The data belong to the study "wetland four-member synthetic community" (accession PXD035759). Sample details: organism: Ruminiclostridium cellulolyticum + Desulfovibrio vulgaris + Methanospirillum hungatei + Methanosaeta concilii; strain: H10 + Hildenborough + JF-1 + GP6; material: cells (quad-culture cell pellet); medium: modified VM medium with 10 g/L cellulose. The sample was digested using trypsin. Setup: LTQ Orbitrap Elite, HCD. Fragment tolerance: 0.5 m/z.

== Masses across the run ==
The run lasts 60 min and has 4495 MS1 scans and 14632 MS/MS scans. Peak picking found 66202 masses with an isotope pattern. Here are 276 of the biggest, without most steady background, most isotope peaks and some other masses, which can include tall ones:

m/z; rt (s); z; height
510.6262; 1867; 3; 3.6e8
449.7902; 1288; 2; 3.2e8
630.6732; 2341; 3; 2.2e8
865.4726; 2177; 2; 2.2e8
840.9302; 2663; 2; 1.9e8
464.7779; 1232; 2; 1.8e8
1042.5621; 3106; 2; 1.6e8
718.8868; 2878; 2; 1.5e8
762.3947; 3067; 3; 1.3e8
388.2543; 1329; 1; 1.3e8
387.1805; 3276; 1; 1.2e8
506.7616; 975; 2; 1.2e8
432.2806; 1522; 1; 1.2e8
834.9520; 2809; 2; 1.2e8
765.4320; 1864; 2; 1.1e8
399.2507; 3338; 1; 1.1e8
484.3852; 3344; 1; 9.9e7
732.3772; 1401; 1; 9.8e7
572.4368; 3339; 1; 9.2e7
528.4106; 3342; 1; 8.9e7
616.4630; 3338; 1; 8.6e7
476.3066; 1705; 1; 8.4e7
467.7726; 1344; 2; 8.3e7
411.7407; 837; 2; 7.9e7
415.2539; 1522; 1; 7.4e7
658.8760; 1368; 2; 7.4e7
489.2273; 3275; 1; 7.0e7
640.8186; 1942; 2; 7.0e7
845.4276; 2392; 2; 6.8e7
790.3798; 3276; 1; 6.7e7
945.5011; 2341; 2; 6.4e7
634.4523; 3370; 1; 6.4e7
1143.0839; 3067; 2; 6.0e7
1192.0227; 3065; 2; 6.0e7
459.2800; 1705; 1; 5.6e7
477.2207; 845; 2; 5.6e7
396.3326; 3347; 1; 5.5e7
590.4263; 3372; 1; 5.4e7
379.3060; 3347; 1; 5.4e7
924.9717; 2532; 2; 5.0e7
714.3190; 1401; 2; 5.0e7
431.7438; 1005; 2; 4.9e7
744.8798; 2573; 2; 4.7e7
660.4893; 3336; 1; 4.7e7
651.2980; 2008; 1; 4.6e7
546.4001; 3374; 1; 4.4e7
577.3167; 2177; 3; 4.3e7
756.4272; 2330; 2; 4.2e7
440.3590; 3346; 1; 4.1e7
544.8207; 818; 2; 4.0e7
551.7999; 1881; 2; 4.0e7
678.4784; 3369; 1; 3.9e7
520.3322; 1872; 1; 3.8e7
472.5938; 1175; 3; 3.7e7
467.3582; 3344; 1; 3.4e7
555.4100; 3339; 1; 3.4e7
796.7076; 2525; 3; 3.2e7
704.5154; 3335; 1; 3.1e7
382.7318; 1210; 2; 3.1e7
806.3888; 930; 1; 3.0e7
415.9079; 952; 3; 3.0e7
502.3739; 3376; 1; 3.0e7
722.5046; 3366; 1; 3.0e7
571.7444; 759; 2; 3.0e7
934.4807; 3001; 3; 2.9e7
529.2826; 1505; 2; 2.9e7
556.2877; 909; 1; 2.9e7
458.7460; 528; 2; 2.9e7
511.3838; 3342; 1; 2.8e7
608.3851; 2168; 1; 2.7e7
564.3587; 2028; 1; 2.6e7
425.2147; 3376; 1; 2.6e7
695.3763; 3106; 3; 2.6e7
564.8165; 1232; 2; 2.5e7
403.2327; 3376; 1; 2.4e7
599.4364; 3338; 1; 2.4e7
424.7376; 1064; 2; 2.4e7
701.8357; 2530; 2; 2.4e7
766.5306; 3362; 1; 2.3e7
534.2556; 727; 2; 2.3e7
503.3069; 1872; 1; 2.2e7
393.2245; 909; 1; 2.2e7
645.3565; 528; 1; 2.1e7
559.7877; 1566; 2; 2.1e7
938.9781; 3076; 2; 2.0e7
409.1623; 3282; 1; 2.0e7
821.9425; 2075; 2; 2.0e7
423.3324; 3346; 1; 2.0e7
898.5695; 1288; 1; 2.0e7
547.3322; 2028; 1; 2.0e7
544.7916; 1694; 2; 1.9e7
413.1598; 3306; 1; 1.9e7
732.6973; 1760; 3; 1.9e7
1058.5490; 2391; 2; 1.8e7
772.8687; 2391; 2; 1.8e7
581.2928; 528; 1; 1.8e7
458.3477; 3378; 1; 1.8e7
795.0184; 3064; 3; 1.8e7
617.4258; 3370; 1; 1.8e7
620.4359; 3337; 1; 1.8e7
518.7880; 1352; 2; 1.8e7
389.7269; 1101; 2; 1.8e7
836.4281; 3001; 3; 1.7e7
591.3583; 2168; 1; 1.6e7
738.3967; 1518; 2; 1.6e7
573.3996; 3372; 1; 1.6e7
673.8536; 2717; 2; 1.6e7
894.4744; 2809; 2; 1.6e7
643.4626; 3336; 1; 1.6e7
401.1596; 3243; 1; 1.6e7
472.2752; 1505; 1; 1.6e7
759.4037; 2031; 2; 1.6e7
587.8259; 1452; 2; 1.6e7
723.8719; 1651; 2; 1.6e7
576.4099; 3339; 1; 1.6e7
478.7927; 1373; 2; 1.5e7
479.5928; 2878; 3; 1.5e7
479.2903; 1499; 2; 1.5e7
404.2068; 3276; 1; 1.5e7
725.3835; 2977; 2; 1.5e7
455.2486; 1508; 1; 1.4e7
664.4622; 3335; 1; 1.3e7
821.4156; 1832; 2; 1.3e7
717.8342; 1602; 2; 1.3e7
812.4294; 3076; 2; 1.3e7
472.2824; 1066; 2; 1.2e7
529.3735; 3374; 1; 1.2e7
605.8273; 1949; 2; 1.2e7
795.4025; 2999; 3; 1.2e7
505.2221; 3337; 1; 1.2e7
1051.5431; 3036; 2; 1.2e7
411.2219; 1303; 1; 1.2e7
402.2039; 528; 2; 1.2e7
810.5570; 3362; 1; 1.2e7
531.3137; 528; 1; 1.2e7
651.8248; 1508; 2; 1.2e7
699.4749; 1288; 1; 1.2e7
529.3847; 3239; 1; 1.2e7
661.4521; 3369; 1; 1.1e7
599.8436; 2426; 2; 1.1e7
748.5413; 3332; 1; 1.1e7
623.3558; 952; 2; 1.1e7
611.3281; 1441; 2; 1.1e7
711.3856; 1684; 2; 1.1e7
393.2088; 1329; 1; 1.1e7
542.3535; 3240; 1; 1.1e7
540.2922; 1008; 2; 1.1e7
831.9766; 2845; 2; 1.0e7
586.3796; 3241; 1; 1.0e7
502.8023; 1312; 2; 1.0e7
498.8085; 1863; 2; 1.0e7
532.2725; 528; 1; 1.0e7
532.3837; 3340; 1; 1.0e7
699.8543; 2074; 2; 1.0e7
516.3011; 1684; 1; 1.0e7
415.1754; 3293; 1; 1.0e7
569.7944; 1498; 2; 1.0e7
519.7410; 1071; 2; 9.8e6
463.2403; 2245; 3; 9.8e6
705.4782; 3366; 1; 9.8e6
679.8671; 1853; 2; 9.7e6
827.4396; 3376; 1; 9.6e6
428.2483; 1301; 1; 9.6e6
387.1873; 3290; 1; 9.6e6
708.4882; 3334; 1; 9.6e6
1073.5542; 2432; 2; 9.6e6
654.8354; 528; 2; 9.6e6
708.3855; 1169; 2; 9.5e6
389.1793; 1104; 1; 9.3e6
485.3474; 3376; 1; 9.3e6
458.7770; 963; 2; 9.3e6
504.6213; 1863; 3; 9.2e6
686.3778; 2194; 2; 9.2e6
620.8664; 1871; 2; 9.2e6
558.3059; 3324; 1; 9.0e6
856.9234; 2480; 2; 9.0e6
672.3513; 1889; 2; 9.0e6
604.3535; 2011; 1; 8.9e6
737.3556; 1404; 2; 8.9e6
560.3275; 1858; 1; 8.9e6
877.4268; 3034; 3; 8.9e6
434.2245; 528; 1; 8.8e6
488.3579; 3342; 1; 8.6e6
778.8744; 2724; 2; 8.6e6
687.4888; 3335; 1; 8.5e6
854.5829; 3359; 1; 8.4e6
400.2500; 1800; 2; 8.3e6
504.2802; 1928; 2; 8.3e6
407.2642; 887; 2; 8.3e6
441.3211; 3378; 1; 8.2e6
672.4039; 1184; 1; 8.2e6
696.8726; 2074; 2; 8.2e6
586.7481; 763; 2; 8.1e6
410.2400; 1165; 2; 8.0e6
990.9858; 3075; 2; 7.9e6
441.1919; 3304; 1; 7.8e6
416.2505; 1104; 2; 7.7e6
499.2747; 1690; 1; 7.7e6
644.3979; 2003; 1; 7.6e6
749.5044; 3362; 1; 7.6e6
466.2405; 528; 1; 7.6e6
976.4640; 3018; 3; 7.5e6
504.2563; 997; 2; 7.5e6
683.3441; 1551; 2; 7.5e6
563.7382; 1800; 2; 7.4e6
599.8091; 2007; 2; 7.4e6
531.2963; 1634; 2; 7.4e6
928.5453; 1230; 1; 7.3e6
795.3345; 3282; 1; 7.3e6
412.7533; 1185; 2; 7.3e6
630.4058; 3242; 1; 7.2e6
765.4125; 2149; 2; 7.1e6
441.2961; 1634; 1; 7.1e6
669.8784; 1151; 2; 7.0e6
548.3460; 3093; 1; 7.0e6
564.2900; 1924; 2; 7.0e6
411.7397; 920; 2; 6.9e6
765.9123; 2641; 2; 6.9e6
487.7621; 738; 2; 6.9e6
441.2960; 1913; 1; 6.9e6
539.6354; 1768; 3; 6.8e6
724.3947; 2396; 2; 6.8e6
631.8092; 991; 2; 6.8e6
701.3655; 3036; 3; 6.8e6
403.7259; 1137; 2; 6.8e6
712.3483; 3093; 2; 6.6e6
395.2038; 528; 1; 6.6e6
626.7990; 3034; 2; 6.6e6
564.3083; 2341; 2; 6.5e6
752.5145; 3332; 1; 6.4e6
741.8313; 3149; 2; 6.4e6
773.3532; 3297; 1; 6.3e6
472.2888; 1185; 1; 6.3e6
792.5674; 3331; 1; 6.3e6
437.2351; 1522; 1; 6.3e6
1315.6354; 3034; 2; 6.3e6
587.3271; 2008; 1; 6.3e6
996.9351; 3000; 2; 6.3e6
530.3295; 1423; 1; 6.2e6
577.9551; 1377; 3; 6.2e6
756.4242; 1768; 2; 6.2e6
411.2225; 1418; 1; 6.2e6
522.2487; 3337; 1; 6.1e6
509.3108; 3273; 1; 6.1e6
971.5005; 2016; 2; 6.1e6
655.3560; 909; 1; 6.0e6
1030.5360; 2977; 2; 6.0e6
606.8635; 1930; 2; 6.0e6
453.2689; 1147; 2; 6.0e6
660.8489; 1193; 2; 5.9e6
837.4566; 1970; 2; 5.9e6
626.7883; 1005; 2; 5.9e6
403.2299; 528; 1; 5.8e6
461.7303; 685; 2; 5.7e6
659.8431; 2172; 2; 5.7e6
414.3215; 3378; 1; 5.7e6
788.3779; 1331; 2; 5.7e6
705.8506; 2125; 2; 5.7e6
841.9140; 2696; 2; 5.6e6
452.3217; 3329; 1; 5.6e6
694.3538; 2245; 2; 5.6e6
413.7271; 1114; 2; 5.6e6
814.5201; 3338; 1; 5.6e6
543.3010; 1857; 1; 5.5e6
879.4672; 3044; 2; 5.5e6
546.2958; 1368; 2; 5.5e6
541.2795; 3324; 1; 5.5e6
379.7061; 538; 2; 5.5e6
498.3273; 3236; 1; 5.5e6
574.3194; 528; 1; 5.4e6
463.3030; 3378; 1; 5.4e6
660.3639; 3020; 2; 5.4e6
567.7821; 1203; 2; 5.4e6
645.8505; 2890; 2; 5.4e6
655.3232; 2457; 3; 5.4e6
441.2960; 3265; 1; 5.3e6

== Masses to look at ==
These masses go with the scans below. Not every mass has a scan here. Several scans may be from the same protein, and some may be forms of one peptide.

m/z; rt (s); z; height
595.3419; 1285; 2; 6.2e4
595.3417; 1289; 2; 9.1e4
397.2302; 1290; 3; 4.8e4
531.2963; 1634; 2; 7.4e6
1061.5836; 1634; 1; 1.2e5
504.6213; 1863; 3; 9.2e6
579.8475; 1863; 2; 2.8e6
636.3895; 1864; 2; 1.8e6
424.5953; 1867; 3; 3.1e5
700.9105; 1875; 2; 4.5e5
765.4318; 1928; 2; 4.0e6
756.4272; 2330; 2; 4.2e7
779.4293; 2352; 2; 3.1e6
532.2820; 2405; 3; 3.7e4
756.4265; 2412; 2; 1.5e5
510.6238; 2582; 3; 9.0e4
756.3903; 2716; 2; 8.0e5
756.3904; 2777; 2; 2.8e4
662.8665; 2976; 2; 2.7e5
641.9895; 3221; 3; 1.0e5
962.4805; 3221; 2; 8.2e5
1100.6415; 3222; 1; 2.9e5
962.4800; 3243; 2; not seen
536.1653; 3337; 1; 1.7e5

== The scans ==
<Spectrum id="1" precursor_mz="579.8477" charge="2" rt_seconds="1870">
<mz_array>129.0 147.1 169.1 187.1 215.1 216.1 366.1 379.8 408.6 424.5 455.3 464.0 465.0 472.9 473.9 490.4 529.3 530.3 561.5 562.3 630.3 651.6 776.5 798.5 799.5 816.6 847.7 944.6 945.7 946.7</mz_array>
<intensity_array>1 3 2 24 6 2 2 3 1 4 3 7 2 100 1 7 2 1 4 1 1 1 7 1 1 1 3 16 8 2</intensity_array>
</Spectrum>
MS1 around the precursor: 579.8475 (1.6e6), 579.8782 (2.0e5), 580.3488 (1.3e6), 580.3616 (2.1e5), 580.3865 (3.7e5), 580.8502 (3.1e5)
Proposed peptides:
#1 TIPASKAPVFK | 0.99
Protein: Histone family protein DNA-binding protein (Ccel_2424, B8I5L8)
Fragment ions: {"y1": 147.1, "a2": 187.1, "b2": 215.1, "y7-H2O 2+": 379.8, "y9-H2O 2+": 464.0, "y9 2+": 472.9, "y4": 490.4, "y5": 561.5, "y5 13C": 562.3, "y7": 776.5, "y9": 944.6, "y9 13C": 945.7}

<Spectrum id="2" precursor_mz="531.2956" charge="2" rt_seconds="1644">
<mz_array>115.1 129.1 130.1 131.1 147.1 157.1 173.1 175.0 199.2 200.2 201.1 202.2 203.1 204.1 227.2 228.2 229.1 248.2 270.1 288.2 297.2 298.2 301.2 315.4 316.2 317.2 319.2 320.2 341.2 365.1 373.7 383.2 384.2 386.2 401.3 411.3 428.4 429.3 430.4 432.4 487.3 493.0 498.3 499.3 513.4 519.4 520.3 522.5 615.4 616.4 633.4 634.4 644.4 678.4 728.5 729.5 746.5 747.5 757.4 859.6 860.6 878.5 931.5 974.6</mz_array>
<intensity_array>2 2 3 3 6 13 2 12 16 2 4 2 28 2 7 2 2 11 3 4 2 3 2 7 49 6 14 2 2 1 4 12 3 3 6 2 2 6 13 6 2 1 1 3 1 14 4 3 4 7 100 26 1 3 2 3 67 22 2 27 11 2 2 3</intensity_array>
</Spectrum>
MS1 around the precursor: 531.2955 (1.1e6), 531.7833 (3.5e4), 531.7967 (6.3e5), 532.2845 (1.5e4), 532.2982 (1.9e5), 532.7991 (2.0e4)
Proposed peptides:
#1 SDLINSIATK | 0.99
Protein: Histone family protein DNA-binding protein (Ccel_2424, B8I5L8)
Fragment ions: {"y1-H2O": 129.1, "y1-NH3": 130.1, "y1": 147.1, "a2": 175.0, "b2": 203.1, "y2": 248.2, "a3": 288.2, "b3-H2O": 298.2, "b3": 316.2, "y3": 319.2, "y7 2+": 373.7, "a4": 401.3, "b4-H2O": 411.3, "b4": 429.3, "y8 2+": 430.4, "y4": 432.4, "y5": 519.4, "y5 13C": 520.3, "y6-H2O": 615.4, "y6-NH3": 616.4, "y6": 633.4, "y6 13C": 634.4, "y7-H2O": 728.5, "y7-NH3": 729.5, "y7": 746.5, "y7 13C": 747.5, "y8": 859.6, "y8 13C": 860.6, "y9": 974.6}

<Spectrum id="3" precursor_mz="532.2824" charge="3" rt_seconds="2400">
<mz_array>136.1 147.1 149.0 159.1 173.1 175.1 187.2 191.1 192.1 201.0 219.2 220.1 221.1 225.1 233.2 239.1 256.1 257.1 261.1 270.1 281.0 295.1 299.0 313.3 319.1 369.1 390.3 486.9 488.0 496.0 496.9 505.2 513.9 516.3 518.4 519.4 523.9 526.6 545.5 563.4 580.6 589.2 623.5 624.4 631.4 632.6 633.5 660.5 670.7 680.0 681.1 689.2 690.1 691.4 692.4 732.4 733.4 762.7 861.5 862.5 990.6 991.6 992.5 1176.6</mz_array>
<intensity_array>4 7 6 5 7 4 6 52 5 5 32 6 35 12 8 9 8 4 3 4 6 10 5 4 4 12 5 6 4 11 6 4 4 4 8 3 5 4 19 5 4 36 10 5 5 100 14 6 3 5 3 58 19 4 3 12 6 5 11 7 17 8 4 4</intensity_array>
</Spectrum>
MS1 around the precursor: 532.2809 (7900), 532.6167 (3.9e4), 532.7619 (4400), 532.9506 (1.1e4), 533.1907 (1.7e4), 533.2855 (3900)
Proposed peptides:
#1 AFISSVEETLKAGDK | 0.99
Protein: Histone family protein DNA-binding protein (Ccel_2424, B8I5L8)
Fragment ions: {"y1": 147.1, "a2": 191.1, "b2": 219.2, "y3": 319.1, "y4": 390.3, "y9 2+": 496.0, "y5": 518.4, "y5 13C": 519.4, "y10 2+": 545.5, "y11 2+": 589.2, "y12-H2O 2+": 623.5, "y6": 631.4, "y12 2+": 632.6, "y13 2+": 689.2, "y7": 732.4, "y7 13C": 733.4, "y14 2+": 762.7, "y8": 861.5, "y8 13C": 862.5, "y9": 990.6, "y9 13C": 991.6, "y11": 1176.6}

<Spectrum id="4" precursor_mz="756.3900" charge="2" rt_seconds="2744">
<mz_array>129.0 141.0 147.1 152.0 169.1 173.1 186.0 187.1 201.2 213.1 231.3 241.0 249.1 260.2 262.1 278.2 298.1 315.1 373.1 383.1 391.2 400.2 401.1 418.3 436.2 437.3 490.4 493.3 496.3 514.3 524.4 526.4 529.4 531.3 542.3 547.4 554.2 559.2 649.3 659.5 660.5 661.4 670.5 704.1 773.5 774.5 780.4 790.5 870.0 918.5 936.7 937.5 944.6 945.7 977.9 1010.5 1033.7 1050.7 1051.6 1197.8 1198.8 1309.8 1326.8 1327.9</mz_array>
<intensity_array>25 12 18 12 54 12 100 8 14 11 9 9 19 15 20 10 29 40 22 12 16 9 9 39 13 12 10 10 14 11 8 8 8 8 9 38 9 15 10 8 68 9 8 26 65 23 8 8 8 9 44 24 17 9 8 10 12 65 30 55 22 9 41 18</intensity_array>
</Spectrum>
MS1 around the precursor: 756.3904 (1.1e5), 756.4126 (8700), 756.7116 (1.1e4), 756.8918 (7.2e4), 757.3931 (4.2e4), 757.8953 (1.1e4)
Proposed peptides:
#1 GQEFNYIIEGTLK | 0.99
Protein: Transcriptional regulator, XRE family (Ccel_0495, B8I6I5)
Fragment ions: {"y1": 147.1, "b2-NH3": 169.1, "b2": 186.0, "y2": 260.2, "b3-NH3": 298.1, "b3": 315.1, "y4": 418.3, "y5-H2O": 529.4, "y5": 547.4, "b5-NH3": 559.2, "y6": 660.5, "y6 13C": 661.4, "y7": 773.5, "y7 13C": 774.5, "y8": 936.7, "y8 13C": 937.5, "y9": 1050.7, "y9 13C": 1051.6, "y10": 1197.8, "y10 13C": 1198.8, "y11-NH3": 1309.8, "y11": 1326.8, "y11 13C": 1327.9}

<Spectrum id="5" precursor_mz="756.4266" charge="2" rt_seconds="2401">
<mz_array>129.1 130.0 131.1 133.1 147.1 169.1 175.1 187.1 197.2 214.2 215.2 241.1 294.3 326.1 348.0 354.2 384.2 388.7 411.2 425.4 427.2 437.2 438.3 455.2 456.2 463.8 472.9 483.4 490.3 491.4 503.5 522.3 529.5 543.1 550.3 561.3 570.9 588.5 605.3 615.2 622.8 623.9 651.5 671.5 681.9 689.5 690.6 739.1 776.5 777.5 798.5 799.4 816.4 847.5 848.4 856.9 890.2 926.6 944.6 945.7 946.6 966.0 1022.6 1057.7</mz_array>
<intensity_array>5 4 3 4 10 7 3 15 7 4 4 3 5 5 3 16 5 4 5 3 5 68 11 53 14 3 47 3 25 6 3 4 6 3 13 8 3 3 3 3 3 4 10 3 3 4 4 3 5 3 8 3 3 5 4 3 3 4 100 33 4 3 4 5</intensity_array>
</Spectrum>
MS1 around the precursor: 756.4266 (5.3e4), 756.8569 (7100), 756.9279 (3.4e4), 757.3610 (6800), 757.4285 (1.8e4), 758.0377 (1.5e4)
Proposed peptides:
#1 E[-18.0106]EITIPASKAPVFK | 0.45
#2 EE[-18.0106]ITIPASKAPVFK | 0.20
#3 EEIT[-18.0106]IPASKAPVFK | 0.20
Protein: Histone family protein DNA-binding protein (Ccel_2424, B8I5L8)
Fragment ions for the leading candidate: {"y1-H2O": 129.1, "y1": 147.1, "b2": 241.1, "y2": 294.3, "a3": 326.1, "b3": 354.2, "a4": 427.2, "b4-H2O": 437.2, "b4-H2O 13C": 438.3, "b4": 455.2, "b4 13C": 456.2, "y9 2+": 472.9, "y4": 490.3, "y4 13C": 491.4, "b5-H2O": 550.3, "y5": 561.3, "y6": 689.5, "y7": 776.5, "y7 13C": 777.5, "y8": 847.5, "y9-H2O": 926.6, "y9": 944.6, "y9 13C": 945.7, "b10": 1022.6, "y10": 1057.7}

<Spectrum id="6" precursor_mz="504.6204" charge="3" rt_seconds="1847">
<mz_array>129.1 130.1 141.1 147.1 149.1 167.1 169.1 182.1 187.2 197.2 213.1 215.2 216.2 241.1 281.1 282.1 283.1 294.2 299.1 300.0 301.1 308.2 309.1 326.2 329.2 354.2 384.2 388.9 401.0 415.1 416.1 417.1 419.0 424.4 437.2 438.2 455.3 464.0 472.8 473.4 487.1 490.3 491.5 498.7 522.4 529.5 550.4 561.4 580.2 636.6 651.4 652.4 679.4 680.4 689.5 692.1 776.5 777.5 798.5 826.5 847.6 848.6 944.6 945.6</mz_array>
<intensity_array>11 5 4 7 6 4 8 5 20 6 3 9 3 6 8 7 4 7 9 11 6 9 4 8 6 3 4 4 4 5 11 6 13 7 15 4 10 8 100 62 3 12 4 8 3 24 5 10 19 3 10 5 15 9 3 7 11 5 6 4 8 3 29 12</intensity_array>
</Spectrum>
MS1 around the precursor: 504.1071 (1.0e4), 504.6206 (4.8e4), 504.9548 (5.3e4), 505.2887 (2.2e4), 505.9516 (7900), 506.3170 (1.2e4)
Compared with scan 1, the neutral mass is about 353.16 Da heavier. The two peak together, so the shorter may have broken off the longer in the ion source. Shared peaks include that scan's y1, y4, y5, y7, y9 and y9 2+.
Proposed peptides:
#1 E[-18.0106]EITIPASKAPVFK | 0.65
#2 EE[-18.0106]ITIPASKAPVFK | 0.20
Protein: Histone family protein DNA-binding protein (Ccel_2424, B8I5L8)
Fragment ions for the leading candidate: {"y1-H2O": 129.1, "y1": 147.1, "y3 2+": 197.2, "a2": 213.1, "b2": 241.1, "y2": 294.2, "a3": 326.2, "b3": 354.2, "y7 2+": 388.9, "y8 2+": 424.4, "b4-H2O": 437.2, "b4-H2O 13C": 438.2, "b4": 455.3, "y9 2+": 472.8, "y4": 490.3, "y4 13C": 491.5, "precursor-H2O 3+": 498.7, "y10 2+": 529.5, "b5-H2O": 550.4, "y5": 561.4, "y11 2+": 580.2, "y12 2+": 636.6, "y6": 689.5, "y7": 776.5, "y7 13C": 777.5, "y8": 847.6, "y8 13C": 848.6, "y9": 944.6, "y9 13C": 945.6}

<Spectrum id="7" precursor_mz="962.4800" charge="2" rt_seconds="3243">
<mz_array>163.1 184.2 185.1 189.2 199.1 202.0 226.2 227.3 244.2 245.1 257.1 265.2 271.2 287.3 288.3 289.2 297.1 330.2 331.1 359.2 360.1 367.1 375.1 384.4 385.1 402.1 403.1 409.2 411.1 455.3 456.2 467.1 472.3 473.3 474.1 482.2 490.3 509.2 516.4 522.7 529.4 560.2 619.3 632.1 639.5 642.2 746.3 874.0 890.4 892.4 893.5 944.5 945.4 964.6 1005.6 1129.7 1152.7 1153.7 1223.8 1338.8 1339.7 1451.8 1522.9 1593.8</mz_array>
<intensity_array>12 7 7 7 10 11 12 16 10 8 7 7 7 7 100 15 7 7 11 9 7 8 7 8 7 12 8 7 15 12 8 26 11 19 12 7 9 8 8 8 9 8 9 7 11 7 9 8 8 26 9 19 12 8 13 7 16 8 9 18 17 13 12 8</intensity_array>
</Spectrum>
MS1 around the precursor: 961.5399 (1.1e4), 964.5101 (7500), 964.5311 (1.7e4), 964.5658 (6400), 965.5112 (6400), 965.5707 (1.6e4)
Proposed peptides:
#1 NSEAALN[+0.9840]AFISSVEETLK | 0.99
Protein: Histone family protein DNA-binding protein (Ccel_2424, B8I5L8)
Fragment ions: {"b2-H2O": 184.2, "b2": 202.0, "b3": 331.1, "b4-H2O": 384.4, "b4-NH3": 385.1, "b4": 402.1, "b5-H2O": 455.3, "y4-H2O": 472.3, "b5": 473.3, "y4": 490.3, "y5": 619.3, "y8": 892.4, "y8 13C": 893.5, "y9": 1005.6, "y10": 1152.7, "y10 13C": 1153.7, "y11": 1223.8, "y12": 1338.8, "y12 13C": 1339.7, "y13": 1451.8, "y14": 1522.9, "y15": 1593.8}

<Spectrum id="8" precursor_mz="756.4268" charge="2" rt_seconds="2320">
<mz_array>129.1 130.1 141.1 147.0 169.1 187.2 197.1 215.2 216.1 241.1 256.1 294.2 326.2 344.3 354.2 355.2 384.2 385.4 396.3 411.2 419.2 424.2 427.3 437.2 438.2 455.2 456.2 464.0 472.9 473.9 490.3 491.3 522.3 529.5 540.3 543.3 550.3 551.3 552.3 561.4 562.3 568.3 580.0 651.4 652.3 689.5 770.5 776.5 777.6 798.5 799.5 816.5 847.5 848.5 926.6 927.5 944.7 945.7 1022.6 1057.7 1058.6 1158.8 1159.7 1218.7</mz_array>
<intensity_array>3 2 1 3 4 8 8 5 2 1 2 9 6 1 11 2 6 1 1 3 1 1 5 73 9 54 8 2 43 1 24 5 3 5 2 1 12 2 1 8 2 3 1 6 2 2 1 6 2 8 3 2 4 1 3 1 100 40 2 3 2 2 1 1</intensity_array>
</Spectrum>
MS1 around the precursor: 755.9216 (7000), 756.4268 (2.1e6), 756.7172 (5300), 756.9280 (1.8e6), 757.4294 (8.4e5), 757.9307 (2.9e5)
Compared with scan 1, this peptide measures about 353.16 Da heavier. Recurring here: that scan's y1, y4, y5, y7, y9 and y9 2+. Moved by the same mass: that scan's b2 to 568.3 (b5 here).
Proposed peptides:
#1 E[-18.0106]EITIPASKAPVFK | 0.60
#2 EE[-18.0106]ITIPASKAPVFK | 0.25
Protein: Histone family protein DNA-binding protein (Ccel_2424, B8I5L8)
Fragment ions for the leading candidate: {"y1-H2O": 129.1, "y1": 147.0, "b2": 241.1, "y2": 294.2, "a3": 326.2, "b3": 354.2, "b3 13C": 355.2, "a4": 427.3, "b4-H2O": 437.2, "b4-H2O 13C": 438.2, "b4": 455.2, "b4 13C": 456.2, "y9 2+": 472.9, "y4": 490.3, "y4 13C": 491.3, "y10 2+": 529.5, "b5-H2O": 550.3, "b5-H2O 13C": 551.3, "y5": 561.4, "y5 13C": 562.3, "b5": 568.3, "y6": 689.5, "y7": 776.5, "y7 13C": 777.6, "y8": 847.5, "y8 13C": 848.5, "y9-H2O": 926.6, "y9": 944.7, "y9 13C": 945.7, "b10": 1022.6, "y10": 1057.7, "y10 13C": 1058.6, "b12": 1218.7}

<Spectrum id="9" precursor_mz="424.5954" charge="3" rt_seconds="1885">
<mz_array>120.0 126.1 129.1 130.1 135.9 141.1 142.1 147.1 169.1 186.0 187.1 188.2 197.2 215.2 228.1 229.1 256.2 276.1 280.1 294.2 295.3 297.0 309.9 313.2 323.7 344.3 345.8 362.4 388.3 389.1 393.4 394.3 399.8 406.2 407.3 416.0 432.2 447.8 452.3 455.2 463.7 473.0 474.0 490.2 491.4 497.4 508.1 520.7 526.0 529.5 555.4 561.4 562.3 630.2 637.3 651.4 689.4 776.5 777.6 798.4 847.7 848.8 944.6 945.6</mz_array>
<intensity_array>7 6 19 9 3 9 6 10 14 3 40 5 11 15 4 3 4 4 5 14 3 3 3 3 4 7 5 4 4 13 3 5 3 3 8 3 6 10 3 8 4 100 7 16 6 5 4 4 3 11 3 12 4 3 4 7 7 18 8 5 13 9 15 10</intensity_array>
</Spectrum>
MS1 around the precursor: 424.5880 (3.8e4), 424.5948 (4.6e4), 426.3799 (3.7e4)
Relative to scan 1, the neutral mass is about 113.08 Da heavier. Recurring here: scan 1's y1, y5, y7, y9 and y9 2+.
Proposed peptides:
#1 ITIPASKAPVFK | 0.99
Protein: Histone family protein DNA-binding protein (Ccel_2424, B8I5L8)
Fragment ions: {"y1-H2O": 129.1, "y1": 147.1, "a2": 187.1, "b2-H2O or y3 2+": 197.2, "b2": 215.2, "y2": 294.2, "y7 2+": 389.1, "y3": 393.4, "b4-H2O": 407.3, "y9 2+": 473.0, "y4 or b10 2+": 490.2, "y10 2+": 529.5, "y5": 561.4, "y5 13C": 562.3, "y6": 689.4, "y7": 776.5, "y7 13C": 777.6, "y8": 847.7, "y8 13C": 848.8, "y9": 944.6, "y9 13C": 945.6}

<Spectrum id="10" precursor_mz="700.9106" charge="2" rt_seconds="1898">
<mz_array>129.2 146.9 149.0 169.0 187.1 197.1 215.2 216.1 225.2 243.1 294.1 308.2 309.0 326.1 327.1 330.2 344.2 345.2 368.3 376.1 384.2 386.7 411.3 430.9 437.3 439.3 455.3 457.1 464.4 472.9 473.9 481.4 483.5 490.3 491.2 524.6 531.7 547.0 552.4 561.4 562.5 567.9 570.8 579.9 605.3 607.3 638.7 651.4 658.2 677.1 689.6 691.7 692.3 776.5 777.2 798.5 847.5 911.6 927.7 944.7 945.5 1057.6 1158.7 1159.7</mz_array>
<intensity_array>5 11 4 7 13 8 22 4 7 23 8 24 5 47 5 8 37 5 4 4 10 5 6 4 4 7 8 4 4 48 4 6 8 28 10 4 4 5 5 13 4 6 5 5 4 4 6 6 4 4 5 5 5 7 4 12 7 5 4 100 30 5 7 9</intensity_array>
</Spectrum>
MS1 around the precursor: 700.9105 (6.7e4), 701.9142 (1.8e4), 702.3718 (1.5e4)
Against scan 9, the neutral mass is about 129.04 Da heavier. Shared peaks include scan 9's y1, y2, y5, y6, y7, y8, y9 and y9 2+. Moved by the same mass: that scan's b2 to 344.2 (b3 here).
Proposed peptides:
#1 EITIPASKAPVFK | 0.99
Protein: Histone family protein DNA-binding protein (Ccel_2424, B8I5L8)
Fragment ions: {"y1": 146.9, "a2": 215.2, "b2-H2O": 225.2, "b2": 243.1, "y2": 294.1, "b3-H2O": 326.1, "b3": 344.2, "b4-H2O": 439.3, "y9 2+": 472.9, "y4": 490.3, "y4 13C": 491.2, "y5": 561.4, "y5 13C": 562.5, "y11 2+": 579.9, "b6-H2O": 607.3, "y6": 689.6, "y7": 776.5, "y8": 847.5, "b9": 911.6, "y9": 944.7, "y9 13C": 945.5, "y10": 1057.6, "y11": 1158.7}

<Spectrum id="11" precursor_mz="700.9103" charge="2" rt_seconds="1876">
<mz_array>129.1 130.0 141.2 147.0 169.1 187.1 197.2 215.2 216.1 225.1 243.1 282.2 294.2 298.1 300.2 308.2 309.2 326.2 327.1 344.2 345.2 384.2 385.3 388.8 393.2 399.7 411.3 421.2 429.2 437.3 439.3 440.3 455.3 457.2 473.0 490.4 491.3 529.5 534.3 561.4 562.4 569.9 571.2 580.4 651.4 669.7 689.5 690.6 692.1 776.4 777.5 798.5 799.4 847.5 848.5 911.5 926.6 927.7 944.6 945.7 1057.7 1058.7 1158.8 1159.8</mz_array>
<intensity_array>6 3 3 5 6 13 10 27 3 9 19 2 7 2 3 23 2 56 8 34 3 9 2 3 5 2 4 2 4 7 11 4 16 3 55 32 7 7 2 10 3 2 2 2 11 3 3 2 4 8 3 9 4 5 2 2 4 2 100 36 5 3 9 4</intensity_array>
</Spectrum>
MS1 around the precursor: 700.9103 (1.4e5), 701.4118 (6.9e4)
The same precursor as scan 10 and at about the same time. Shared peaks include that scan's y5, y6, y7, y8, y9, y9 2+, y10 and y11.
Proposed peptides:
#1 EITIPASKAPVFK | 0.99
Protein: Histone family protein DNA-binding protein (Ccel_2424, B8I5L8)
Fragment ions: {"y1-H2O": 129.1, "y1": 147.0, "a2": 215.2, "b2-H2O": 225.1, "b2": 243.1, "y2": 294.2, "b3-H2O": 326.2, "b3": 344.2, "y7 2+": 388.8, "y3": 393.2, "a4": 429.2, "b4-H2O": 439.3, "b4": 457.2, "y9 2+": 473.0, "y4": 490.4, "y4 13C": 491.3, "y10 2+": 529.5, "y5": 561.4, "y5 13C": 562.4, "y6": 689.5, "precursor-H2O 2+": 692.1, "y7": 776.4, "y7 13C": 777.5, "y8": 847.5, "y8 13C": 848.5, "b9": 911.5, "y9-H2O": 926.6, "y9-H2O 13C": 927.7, "y9": 944.6, "y9 13C": 945.7, "y10": 1057.7, "y10 13C": 1058.7, "y11": 1158.8, "y11 13C": 1159.8}

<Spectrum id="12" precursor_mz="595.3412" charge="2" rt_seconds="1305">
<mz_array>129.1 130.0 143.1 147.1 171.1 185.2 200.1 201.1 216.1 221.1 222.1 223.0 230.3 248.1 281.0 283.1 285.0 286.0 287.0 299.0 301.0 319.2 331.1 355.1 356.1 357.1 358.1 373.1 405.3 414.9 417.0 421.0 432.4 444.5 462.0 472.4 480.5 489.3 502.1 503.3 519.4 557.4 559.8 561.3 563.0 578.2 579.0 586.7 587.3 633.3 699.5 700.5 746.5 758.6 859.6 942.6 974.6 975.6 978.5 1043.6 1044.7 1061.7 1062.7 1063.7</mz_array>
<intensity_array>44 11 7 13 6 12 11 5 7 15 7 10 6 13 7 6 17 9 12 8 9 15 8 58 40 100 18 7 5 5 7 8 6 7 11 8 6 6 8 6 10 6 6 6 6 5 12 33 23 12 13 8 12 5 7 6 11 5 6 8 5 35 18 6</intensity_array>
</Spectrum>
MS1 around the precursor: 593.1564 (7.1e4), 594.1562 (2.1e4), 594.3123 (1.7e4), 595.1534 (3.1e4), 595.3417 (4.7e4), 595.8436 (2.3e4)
Relative to scan 2, this peptide measures about 128.09 Da heavier. Shared peaks include scan 2's y2, y3, y4, y5, y6, y7, y8 and y9. Shifted by that mass: scan 2's b2 to 331.1 (b3 here), b4 to 557.4 (b5 here).
Proposed peptides:
#1 KSDLINSIATK | 0.99
Protein: Histone family protein DNA-binding protein (Ccel_2424, B8I5L8)
Fragment ions: {"y1-H2O": 129.1, "y1": 147.1, "b2": 216.1, "y2-H2O": 230.3, "y2": 248.1, "y3": 319.2, "b3": 331.1, "y4": 432.4, "y5": 519.4, "b5": 557.4, "precursor-H2O 2+": 586.7, "precursor-NH3 2+": 587.3, "y6": 633.3, "y7": 746.5, "b7": 758.6, "y8": 859.6, "b9": 942.6, "y9": 974.6, "y9 13C": 975.6, "b10": 1043.6, "b10 13C": 1044.7, "y10": 1061.7, "y10 13C": 1062.7}

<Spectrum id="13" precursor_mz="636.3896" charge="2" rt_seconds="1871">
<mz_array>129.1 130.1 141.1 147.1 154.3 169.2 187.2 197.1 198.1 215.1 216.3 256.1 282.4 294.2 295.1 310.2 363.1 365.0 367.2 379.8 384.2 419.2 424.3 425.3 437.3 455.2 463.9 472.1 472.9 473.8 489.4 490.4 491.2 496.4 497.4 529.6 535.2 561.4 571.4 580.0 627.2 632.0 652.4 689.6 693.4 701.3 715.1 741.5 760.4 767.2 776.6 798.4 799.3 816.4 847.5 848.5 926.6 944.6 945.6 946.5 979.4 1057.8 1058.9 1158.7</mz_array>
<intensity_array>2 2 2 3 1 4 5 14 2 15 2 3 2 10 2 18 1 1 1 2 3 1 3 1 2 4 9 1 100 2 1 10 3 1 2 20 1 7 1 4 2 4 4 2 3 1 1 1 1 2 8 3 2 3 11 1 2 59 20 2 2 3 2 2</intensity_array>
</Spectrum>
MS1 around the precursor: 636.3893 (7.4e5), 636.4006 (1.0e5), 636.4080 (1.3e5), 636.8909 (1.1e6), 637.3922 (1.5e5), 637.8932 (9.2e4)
Same neutral mass as scan 9, in a different charge state and at about the same time. Shared peaks include scan 9's y1, y2, y5, y7, y8, y9, y9 2+ and y10 2+.
Proposed peptides:
#1 ITIPASKAPVFK | 0.99
Protein: Histone family protein DNA-binding protein (Ccel_2424, B8I5L8)
Fragment ions: {"y1-H2O": 129.1, "y1": 147.1, "a2": 187.2, "b2-H2O": 197.1, "b2": 215.1, "y2": 294.2, "b3-H2O": 310.2, "y8 2+": 424.3, "y9-H2O 2+": 463.9, "y9 2+": 472.9, "y4": 490.4, "y4 13C": 491.2, "y10 2+": 529.6, "y5": 561.4, "y11 2+": 580.0, "b7-H2O": 693.4, "y7": 776.6, "y8": 847.5, "y8 13C": 848.5, "y9-H2O": 926.6, "y9": 944.6, "y9 13C": 945.6, "y10": 1057.8, "y10 13C": 1058.9, "y11": 1158.7}

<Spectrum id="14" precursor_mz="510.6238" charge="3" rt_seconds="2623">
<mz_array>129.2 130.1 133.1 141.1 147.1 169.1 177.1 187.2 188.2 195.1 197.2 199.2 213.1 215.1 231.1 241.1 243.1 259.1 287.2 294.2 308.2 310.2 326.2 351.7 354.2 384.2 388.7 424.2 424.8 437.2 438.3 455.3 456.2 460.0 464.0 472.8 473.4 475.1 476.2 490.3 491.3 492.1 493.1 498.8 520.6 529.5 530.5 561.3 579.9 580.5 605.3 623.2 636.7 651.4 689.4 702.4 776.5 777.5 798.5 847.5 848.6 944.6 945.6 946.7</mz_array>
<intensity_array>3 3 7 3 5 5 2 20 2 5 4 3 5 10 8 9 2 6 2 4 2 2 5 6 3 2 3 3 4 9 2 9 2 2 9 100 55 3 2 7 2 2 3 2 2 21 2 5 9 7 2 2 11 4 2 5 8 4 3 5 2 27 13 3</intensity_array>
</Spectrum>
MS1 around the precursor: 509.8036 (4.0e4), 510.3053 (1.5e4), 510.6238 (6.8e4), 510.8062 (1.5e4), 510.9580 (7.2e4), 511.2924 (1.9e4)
Relative to scan 10, this peptide measures about 129.04 Da heavier. Recurring here: that scan's y4, y5, y6, y7, y8, y9, y9 2+ and y11 2+.
Proposed peptides:
#1 EEITIPASKAPVFK | 0.99
Protein: Histone family protein DNA-binding protein (Ccel_2424, B8I5L8)
Fragment ions: {"y1": 147.1, "y3 2+": 197.2, "a2": 231.1, "b2-H2O": 241.1, "b2": 259.1, "y2": 294.2, "b3-H2O": 354.2, "y7 2+": 388.7, "b4-H2O": 455.3, "b4-H2O 13C": 456.2, "y9-H2O 2+": 464.0, "y9 2+": 472.8, "y4": 490.3, "y4 13C": 491.3, "y10 2+": 529.5, "y5": 561.3, "y11 2+": 579.9, "y12 2+": 636.7, "y6": 689.4, "y7": 776.5, "y7 13C": 777.5, "y8": 847.5, "y8 13C": 848.6, "y9": 944.6, "y9 13C": 945.6}

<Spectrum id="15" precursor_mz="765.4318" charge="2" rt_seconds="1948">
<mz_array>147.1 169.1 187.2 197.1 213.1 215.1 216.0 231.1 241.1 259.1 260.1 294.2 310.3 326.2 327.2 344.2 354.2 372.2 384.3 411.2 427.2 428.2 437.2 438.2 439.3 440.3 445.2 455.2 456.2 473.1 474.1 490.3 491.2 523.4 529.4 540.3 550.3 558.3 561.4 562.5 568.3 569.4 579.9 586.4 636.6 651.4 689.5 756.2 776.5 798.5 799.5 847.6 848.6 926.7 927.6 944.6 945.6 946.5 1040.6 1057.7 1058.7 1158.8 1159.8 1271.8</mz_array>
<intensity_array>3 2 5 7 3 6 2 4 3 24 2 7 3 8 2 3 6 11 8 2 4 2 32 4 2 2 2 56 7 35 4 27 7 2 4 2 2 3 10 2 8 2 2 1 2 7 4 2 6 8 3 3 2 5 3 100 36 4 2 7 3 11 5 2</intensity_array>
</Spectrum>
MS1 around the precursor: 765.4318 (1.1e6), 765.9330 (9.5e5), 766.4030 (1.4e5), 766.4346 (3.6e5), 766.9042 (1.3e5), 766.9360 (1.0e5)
Same neutral mass as scan 14, in a different charge state, but 11 min earlier. Recurring here: scan 14's y4, y5, y6, y7, y8, y9, y10 2+ and y12 2+.
Proposed peptides:
#1 EEITIPASKAPVFK | 0.99
Protein: Histone family protein DNA-binding protein (Ccel_2424, B8I5L8)
Fragment ions: {"y1": 147.1, "a2": 231.1, "b2-H2O": 241.1, "b2": 259.1, "y2": 294.2, "a3": 344.2, "b3-H2O": 354.2, "b3": 372.2, "b4-H2O": 455.2, "y9 2+ or b4": 473.1, "y4": 490.3, "y4 13C": 491.2, "y10 2+": 529.4, "a5": 558.3, "y5": 561.4, "y5 13C": 562.5, "b5-H2O": 568.3, "b5": 586.4, "y12 2+": 636.6, "y6": 689.5, "y7": 776.5, "y8": 847.6, "y8 13C": 848.6, "y9-H2O": 926.7, "y9": 944.6, "y9 13C": 945.6, "y10": 1057.7, "y10 13C": 1058.7, "y11": 1158.8, "y11 13C": 1159.8, "y12": 1271.8}

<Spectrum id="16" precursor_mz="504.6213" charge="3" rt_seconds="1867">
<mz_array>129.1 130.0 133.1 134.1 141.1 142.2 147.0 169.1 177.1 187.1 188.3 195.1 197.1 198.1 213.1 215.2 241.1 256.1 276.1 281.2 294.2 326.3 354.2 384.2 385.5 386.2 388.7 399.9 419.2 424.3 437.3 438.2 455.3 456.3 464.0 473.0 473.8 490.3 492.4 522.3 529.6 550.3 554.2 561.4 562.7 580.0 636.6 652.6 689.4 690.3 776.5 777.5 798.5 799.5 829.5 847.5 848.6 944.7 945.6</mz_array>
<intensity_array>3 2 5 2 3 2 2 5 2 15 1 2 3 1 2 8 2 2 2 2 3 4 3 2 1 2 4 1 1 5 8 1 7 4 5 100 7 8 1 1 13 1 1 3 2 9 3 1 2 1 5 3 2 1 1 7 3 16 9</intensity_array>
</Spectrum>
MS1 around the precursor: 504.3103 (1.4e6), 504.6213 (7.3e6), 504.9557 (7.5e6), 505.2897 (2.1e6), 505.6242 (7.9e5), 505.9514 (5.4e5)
Against scan 15, this peptide measures about 18.01 Da lighter. The peaks in common include that scan's y4, y5, y6, y7, y8, y9, y10 2+ and y12 2+. Moved by the same mass: scan 15's b2 to 241.1, b3 to 354.2.
Proposed peptides:
#1 E[-18.0106]EITIPASKAPVFK | 0.60
#2 EE[-18.0106]ITIPASKAPVFK | 0.25
Protein: Histone family protein DNA-binding protein (Ccel_2424, B8I5L8)
Fragment ions for the leading candidate: {"b2": 241.1, "y2": 294.2, "a3": 326.3, "b3": 354.2, "y8 2+": 424.3, "b4-H2O": 437.3, "b4-H2O 13C": 438.2, "b4": 455.3, "y9 2+": 473.0, "y4": 490.3, "y10 2+": 529.6, "y5": 561.4, "y11 2+": 580.0, "y12 2+": 636.6, "y6": 689.4, "y6 13C": 690.3, "y7": 776.5, "y7 13C": 777.5, "y8": 847.5, "y8 13C": 848.6, "y9": 944.7, "y9 13C": 945.6}

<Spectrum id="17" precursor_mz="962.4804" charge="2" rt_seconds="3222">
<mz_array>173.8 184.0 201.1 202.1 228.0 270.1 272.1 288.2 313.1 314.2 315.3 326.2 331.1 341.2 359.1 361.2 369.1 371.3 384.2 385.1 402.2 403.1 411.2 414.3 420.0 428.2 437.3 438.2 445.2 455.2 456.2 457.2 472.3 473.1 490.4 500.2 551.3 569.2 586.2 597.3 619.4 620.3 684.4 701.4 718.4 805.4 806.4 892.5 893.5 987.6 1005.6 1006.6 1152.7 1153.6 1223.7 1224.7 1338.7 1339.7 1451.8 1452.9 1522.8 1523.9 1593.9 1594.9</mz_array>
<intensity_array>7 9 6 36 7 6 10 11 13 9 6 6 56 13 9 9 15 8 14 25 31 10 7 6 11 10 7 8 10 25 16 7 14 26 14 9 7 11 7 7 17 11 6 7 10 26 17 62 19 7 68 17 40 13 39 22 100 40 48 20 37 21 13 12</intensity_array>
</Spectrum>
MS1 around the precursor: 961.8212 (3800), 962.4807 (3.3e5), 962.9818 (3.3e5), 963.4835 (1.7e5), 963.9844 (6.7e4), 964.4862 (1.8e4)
The same precursor as scan 7 and at about the same time. The peaks in common include that scan's y8, y9, y10, y11, y12, y13, y14 and y15.
Proposed peptides:
#1 NSEAALN[+0.9840]AFISSVEETLK | 0.99
Protein: Histone family protein DNA-binding protein (Ccel_2424, B8I5L8)
Fragment ions: {"b2-H2O": 184.0, "b2": 202.1, "b3-H2O": 313.1, "b3": 331.1, "y3": 361.2, "b4-H2O": 384.2, "b4-NH3": 385.1, "b4": 402.2, "b4 13C": 403.1, "a5": 445.2, "b5-H2O": 455.2, "y4-H2O": 472.3, "b5": 473.1, "y4": 490.4, "b6-NH3": 569.2, "b6": 586.2, "y5": 619.4, "b7-NH3": 684.4, "y6": 718.4, "y7": 805.4, "y7 13C": 806.4, "y8": 892.5, "y8 13C": 893.5, "y9-H2O": 987.6, "y9": 1005.6, "y9 13C": 1006.6, "y10": 1152.7, "y10 13C": 1153.6, "y11": 1223.7, "y11 13C": 1224.7, "y12": 1338.7, "y12 13C": 1339.7, "y13": 1451.8, "y13 13C": 1452.9, "y14": 1522.8, "y14 13C": 1523.9, "y15": 1593.9, "y15 13C": 1594.9}

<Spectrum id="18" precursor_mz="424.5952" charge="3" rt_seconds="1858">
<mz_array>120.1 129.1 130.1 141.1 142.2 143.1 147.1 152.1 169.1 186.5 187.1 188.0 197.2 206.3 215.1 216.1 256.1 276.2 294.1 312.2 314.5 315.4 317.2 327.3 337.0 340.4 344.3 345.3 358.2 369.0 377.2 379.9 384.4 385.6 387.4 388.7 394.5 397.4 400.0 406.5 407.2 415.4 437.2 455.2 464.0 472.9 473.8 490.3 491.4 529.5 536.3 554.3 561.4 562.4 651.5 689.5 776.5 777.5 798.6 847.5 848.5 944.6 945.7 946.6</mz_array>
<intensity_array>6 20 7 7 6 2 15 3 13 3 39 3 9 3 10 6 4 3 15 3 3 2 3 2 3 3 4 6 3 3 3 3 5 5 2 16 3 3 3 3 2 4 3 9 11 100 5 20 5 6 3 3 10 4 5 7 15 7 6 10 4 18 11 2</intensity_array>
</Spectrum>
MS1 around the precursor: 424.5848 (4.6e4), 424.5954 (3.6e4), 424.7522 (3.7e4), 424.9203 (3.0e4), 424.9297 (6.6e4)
The same precursor as scan 9 and at about the same time. Shared peaks include that scan's y5, y6, y7, y7 2+, y8, y9, y9 2+ and y10 2+.
Proposed peptides:
#1 ITIPASKAPVFK | 0.99
Protein: Histone family protein DNA-binding protein (Ccel_2424, B8I5L8)
Fragment ions: {"imm F": 120.1, "y1-H2O": 129.1, "y1": 147.1, "a2": 187.1, "y3 2+ or b2-H2O": 197.2, "b2": 215.1, "y2-H2O": 276.2, "y2": 294.1, "y6 2+": 345.3, "y7 2+": 388.7, "y9-H2O 2+": 464.0, "y9 2+": 472.9, "y4": 490.3, "y4 13C": 491.4, "y10 2+": 529.5, "y5": 561.4, "y5 13C": 562.4, "y6": 689.5, "y7": 776.5, "y7 13C": 777.5, "y8": 847.5, "y8 13C": 848.5, "y9": 944.6, "y9 13C": 945.7}

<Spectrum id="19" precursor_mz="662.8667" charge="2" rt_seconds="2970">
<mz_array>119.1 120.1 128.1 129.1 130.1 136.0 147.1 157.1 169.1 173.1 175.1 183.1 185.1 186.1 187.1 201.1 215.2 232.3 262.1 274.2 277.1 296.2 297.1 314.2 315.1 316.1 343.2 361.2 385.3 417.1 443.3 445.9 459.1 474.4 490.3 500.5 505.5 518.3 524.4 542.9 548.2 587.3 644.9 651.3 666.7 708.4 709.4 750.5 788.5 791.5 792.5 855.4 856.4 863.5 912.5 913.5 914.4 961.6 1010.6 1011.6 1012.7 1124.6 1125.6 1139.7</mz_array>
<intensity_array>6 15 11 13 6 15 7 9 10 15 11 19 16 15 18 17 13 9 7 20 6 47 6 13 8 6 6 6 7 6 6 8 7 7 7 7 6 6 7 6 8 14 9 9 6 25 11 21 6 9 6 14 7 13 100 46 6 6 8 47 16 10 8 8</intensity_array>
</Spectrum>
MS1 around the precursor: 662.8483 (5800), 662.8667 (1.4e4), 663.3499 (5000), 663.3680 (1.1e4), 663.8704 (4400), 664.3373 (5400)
Proposed peptides:
#1 VTLVGFGTFEVR | 0.99
Protein: Histone family protein DNA-binding protein (Ccel_2424, B8I5L8)
Fragment ions: {"imm F": 120.1, "y1-H2O": 157.1, "a2": 173.1, "y1": 175.1, "b2-H2O": 183.1, "b2": 201.1, "y2": 274.2, "b3-H2O": 296.2, "b3": 314.2, "y5": 651.3, "y6": 708.4, "y6 13C": 709.4, "y7": 855.4, "y7 13C": 856.4, "y8": 912.5, "y8 13C": 913.5, "y9": 1011.6, "y9 13C": 1012.7, "y10": 1124.6, "y10 13C": 1125.6}

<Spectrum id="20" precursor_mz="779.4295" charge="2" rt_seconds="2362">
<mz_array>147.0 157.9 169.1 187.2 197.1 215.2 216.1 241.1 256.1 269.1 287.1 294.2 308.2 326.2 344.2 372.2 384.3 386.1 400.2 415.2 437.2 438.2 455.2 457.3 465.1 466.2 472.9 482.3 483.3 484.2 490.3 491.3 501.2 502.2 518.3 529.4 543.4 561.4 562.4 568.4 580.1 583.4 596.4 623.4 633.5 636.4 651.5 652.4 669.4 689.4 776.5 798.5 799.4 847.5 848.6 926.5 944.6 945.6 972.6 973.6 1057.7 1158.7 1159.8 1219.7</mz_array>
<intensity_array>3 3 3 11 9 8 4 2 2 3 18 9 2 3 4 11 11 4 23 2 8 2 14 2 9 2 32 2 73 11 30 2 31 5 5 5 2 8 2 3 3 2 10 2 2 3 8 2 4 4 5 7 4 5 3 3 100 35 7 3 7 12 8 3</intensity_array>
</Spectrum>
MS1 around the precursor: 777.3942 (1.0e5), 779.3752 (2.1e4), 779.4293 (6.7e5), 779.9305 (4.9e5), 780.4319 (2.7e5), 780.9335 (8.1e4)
Compared with scan 14, the neutral mass is about 27.99 Da heavier. Shared peaks include scan 14's y5, y6, y7, y8, y9, y9 2+, y10 2+ and y12 2+. Moved by the same mass: that scan's b2 to 287.1.
Proposed peptides:
#1 [+27.9949]-EEITIPASKAPVFK | 0.90
Protein: Histone family protein DNA-binding protein (Ccel_2424, B8I5L8)
Fragment ions: {"y1": 147.0, "b1": 157.9, "b2-H2O": 269.1, "b2": 287.1, "y2": 294.2, "a3": 372.2, "b3": 400.2, "y9 2+": 472.9, "b4-H2O": 483.3, "b4-H2O 13C": 484.2, "y4": 490.3, "y4 13C": 491.3, "b4": 501.2, "b4 13C": 502.2, "y10 2+": 529.4, "y5-H2O": 543.4, "y5": 561.4, "y5 13C": 562.4, "b5-H2O": 596.4, "y12 2+": 636.4, "y6": 689.4, "y7": 776.5, "y8": 847.5, "y8 13C": 848.6, "y9-H2O": 926.5, "y9": 944.6, "y9 13C": 945.6, "y10": 1057.7, "y11": 1158.7, "y11 13C": 1159.8}

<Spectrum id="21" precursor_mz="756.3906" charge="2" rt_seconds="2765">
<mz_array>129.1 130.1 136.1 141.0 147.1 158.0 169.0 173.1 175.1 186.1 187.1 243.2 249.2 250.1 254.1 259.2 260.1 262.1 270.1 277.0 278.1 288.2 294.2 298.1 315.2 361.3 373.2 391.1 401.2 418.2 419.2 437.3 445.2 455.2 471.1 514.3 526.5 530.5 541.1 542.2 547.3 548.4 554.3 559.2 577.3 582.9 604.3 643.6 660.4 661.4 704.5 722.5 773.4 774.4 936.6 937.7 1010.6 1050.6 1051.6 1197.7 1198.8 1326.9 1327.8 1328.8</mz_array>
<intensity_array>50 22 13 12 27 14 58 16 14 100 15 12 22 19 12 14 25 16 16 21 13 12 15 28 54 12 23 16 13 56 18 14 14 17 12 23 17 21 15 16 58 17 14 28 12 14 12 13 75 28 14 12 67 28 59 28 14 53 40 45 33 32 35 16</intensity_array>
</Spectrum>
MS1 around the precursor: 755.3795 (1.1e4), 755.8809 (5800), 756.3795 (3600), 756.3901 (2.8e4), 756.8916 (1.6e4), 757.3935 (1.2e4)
The same precursor as scan 4 and at about the same time. Shared peaks include that scan's y4, y5, y6, y7, y8, y9, y10 and y11.
Proposed peptides:
#1 GQEFNYIIEGTLK | 0.99
Protein: Transcriptional regulator, XRE family (Ccel_0495, B8I6I5)
Fragment ions: {"y1-H2O": 129.1, "imm Y": 136.1, "y1": 147.1, "a2": 158.0, "b2-NH3": 169.0, "b2": 186.1, "y2-NH3": 243.2, "y2": 260.1, "b3-NH3": 298.1, "b3": 315.2, "y3": 361.3, "y4-NH3": 401.2, "y4": 418.2, "y4 13C": 419.2, "b4-NH3": 445.2, "y5": 547.3, "y5 13C": 548.4, "b5-NH3": 559.2, "y6": 660.4, "y6 13C": 661.4, "y7": 773.4, "y7 13C": 774.4, "y8": 936.6, "y8 13C": 937.7, "y9": 1050.6, "y9 13C": 1051.6, "y10": 1197.7, "y10 13C": 1198.8, "y11": 1326.9}

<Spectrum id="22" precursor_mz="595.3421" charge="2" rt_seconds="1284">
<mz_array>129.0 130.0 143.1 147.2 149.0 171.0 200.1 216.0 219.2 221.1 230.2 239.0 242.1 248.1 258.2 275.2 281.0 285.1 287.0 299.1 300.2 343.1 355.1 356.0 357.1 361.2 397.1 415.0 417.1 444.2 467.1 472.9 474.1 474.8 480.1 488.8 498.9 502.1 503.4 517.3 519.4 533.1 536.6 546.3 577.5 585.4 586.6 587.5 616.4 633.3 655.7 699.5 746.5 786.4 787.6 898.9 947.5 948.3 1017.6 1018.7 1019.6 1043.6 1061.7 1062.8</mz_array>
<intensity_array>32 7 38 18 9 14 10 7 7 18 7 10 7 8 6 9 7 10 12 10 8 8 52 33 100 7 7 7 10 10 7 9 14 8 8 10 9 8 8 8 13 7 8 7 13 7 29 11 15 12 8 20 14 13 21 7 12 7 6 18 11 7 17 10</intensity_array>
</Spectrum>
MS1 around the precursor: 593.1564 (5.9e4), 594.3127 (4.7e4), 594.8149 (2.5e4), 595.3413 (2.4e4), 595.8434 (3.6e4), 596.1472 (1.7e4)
Same precursor as scan 12 and at about the same time. Shared peaks include scan 12's y1, y2, y5, y6, y7 and y10.
Proposed peptides:
#1 KSDLINSIATK | 0.98
Protein: Histone family protein DNA-binding protein (Ccel_2424, B8I5L8)
Fragment ions: {"y1": 147.2, "y2-H2O": 230.2, "y2": 248.1, "b4": 444.2, "y5": 519.4, "precursor-H2O 2+": 586.6, "y6": 633.3, "y7": 746.5, "y10": 1061.7, "y10 13C": 1062.8}

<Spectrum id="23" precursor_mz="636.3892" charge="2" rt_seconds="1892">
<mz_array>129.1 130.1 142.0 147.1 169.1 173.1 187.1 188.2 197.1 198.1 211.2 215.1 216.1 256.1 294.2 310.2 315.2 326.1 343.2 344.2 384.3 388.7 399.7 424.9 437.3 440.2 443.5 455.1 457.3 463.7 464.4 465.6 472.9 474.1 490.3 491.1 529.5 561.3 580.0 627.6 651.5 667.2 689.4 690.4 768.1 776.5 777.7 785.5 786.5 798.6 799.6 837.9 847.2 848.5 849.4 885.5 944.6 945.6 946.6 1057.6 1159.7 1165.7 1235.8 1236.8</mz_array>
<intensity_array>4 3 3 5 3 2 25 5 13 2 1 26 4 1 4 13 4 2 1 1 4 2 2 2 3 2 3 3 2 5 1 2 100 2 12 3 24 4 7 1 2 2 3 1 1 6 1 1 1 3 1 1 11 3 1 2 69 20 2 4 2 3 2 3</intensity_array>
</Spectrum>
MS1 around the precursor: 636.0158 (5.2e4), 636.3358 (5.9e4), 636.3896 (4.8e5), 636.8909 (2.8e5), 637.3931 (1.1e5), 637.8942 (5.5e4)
The same neutral mass as scan 18, at another charge. Shared peaks include that scan's y2, y4, y5, y6, y7, y9, y9 2+ and y10 2+.
Proposed peptides:
#1 ITIPASKAPVFK | 0.99
Protein: Histone family protein DNA-binding protein (Ccel_2424, B8I5L8)
Fragment ions: {"y1-H2O": 129.1, "y1": 147.1, "a2": 187.1, "b2-H2O": 197.1, "b2": 215.1, "y2": 294.2, "b3-H2O": 310.2, "y9-H2O 2+": 463.7, "y9 2+": 472.9, "y4": 490.3, "y10 2+": 529.5, "y5": 561.3, "y11 2+": 580.0, "y6": 689.4, "y6 13C": 690.4, "y7": 776.5, "y7 13C": 777.7, "y9": 944.6, "y9 13C": 945.6, "y10": 1057.6}

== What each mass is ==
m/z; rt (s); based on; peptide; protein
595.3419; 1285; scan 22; KSDLINSIATK; Histone family protein DNA-binding protein (B8I5L8)
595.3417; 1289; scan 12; KSDLINSIATK; Histone family protein DNA-binding protein (B8I5L8)
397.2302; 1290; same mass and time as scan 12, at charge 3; KSDLINSIATK; Histone family protein DNA-binding protein (B8I5L8)
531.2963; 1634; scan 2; SDLINSIATK; Histone family protein DNA-binding protein (B8I5L8)
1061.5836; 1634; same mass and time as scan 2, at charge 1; SDLINSIATK; Histone family protein DNA-binding protein (B8I5L8)
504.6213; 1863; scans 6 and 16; E[-18.0106]EITIPASKAPVFK (site uncertain); Histone family protein DNA-binding protein (B8I5L8)
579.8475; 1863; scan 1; TIPASKAPVFK; Histone family protein DNA-binding protein (B8I5L8)
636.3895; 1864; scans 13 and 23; ITIPASKAPVFK; Histone family protein DNA-binding protein (B8I5L8)
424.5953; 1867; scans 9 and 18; ITIPASKAPVFK; Histone family protein DNA-binding protein (B8I5L8)
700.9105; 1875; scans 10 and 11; EITIPASKAPVFK; Histone family protein DNA-binding protein (B8I5L8)
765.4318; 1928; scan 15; EEITIPASKAPVFK; Histone family protein DNA-binding protein (B8I5L8)
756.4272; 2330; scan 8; E[-18.0106]EITIPASKAPVFK (site uncertain); Histone family protein DNA-binding protein (B8I5L8)
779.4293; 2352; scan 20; [+27.9949]-EEITIPASKAPVFK; Histone family protein DNA-binding protein (B8I5L8)
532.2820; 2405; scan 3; AFISSVEETLKAGDK; Histone family protein DNA-binding protein (B8I5L8)
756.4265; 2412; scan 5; E[-18.0106]EITIPASKAPVFK (site uncertain); Histone family protein DNA-binding protein (B8I5L8)
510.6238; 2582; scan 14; EEITIPASKAPVFK; Histone family protein DNA-binding protein (B8I5L8)
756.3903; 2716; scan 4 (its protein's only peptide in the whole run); GQEFNYIIEGTLK; Transcriptional regulator, XRE family (B8I6I5) (rests on one peptide)
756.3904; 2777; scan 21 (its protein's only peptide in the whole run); GQEFNYIIEGTLK; Transcriptional regulator, XRE family (B8I6I5) (rests on one peptide)
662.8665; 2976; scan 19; VTLVGFGTFEVR; Histone family protein DNA-binding protein (B8I5L8)
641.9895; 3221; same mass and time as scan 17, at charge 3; NSEAALN[+0.9840]AFISSVEETLK; Histone family protein DNA-binding protein (B8I5L8)
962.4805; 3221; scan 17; NSEAALN[+0.9840]AFISSVEETLK; Histone family protein DNA-binding protein (B8I5L8)
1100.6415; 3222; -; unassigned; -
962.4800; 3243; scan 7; NSEAALN[+0.9840]AFISSVEETLK; Histone family protein DNA-binding protein (B8I5L8)
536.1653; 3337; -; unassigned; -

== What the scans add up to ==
- Scans 1, 2, 3, 5, 6, 7, 8, 9, 10, 11, 12, 13, 14, 15, 16, 17, 18, 19, 20, 22 and 23: 9 peptides of Histone family protein DNA-binding protein (Ccel_2424, B8I5L8). These scans cover residues 3-13, 20-53 and 67-80 of its 91 residues.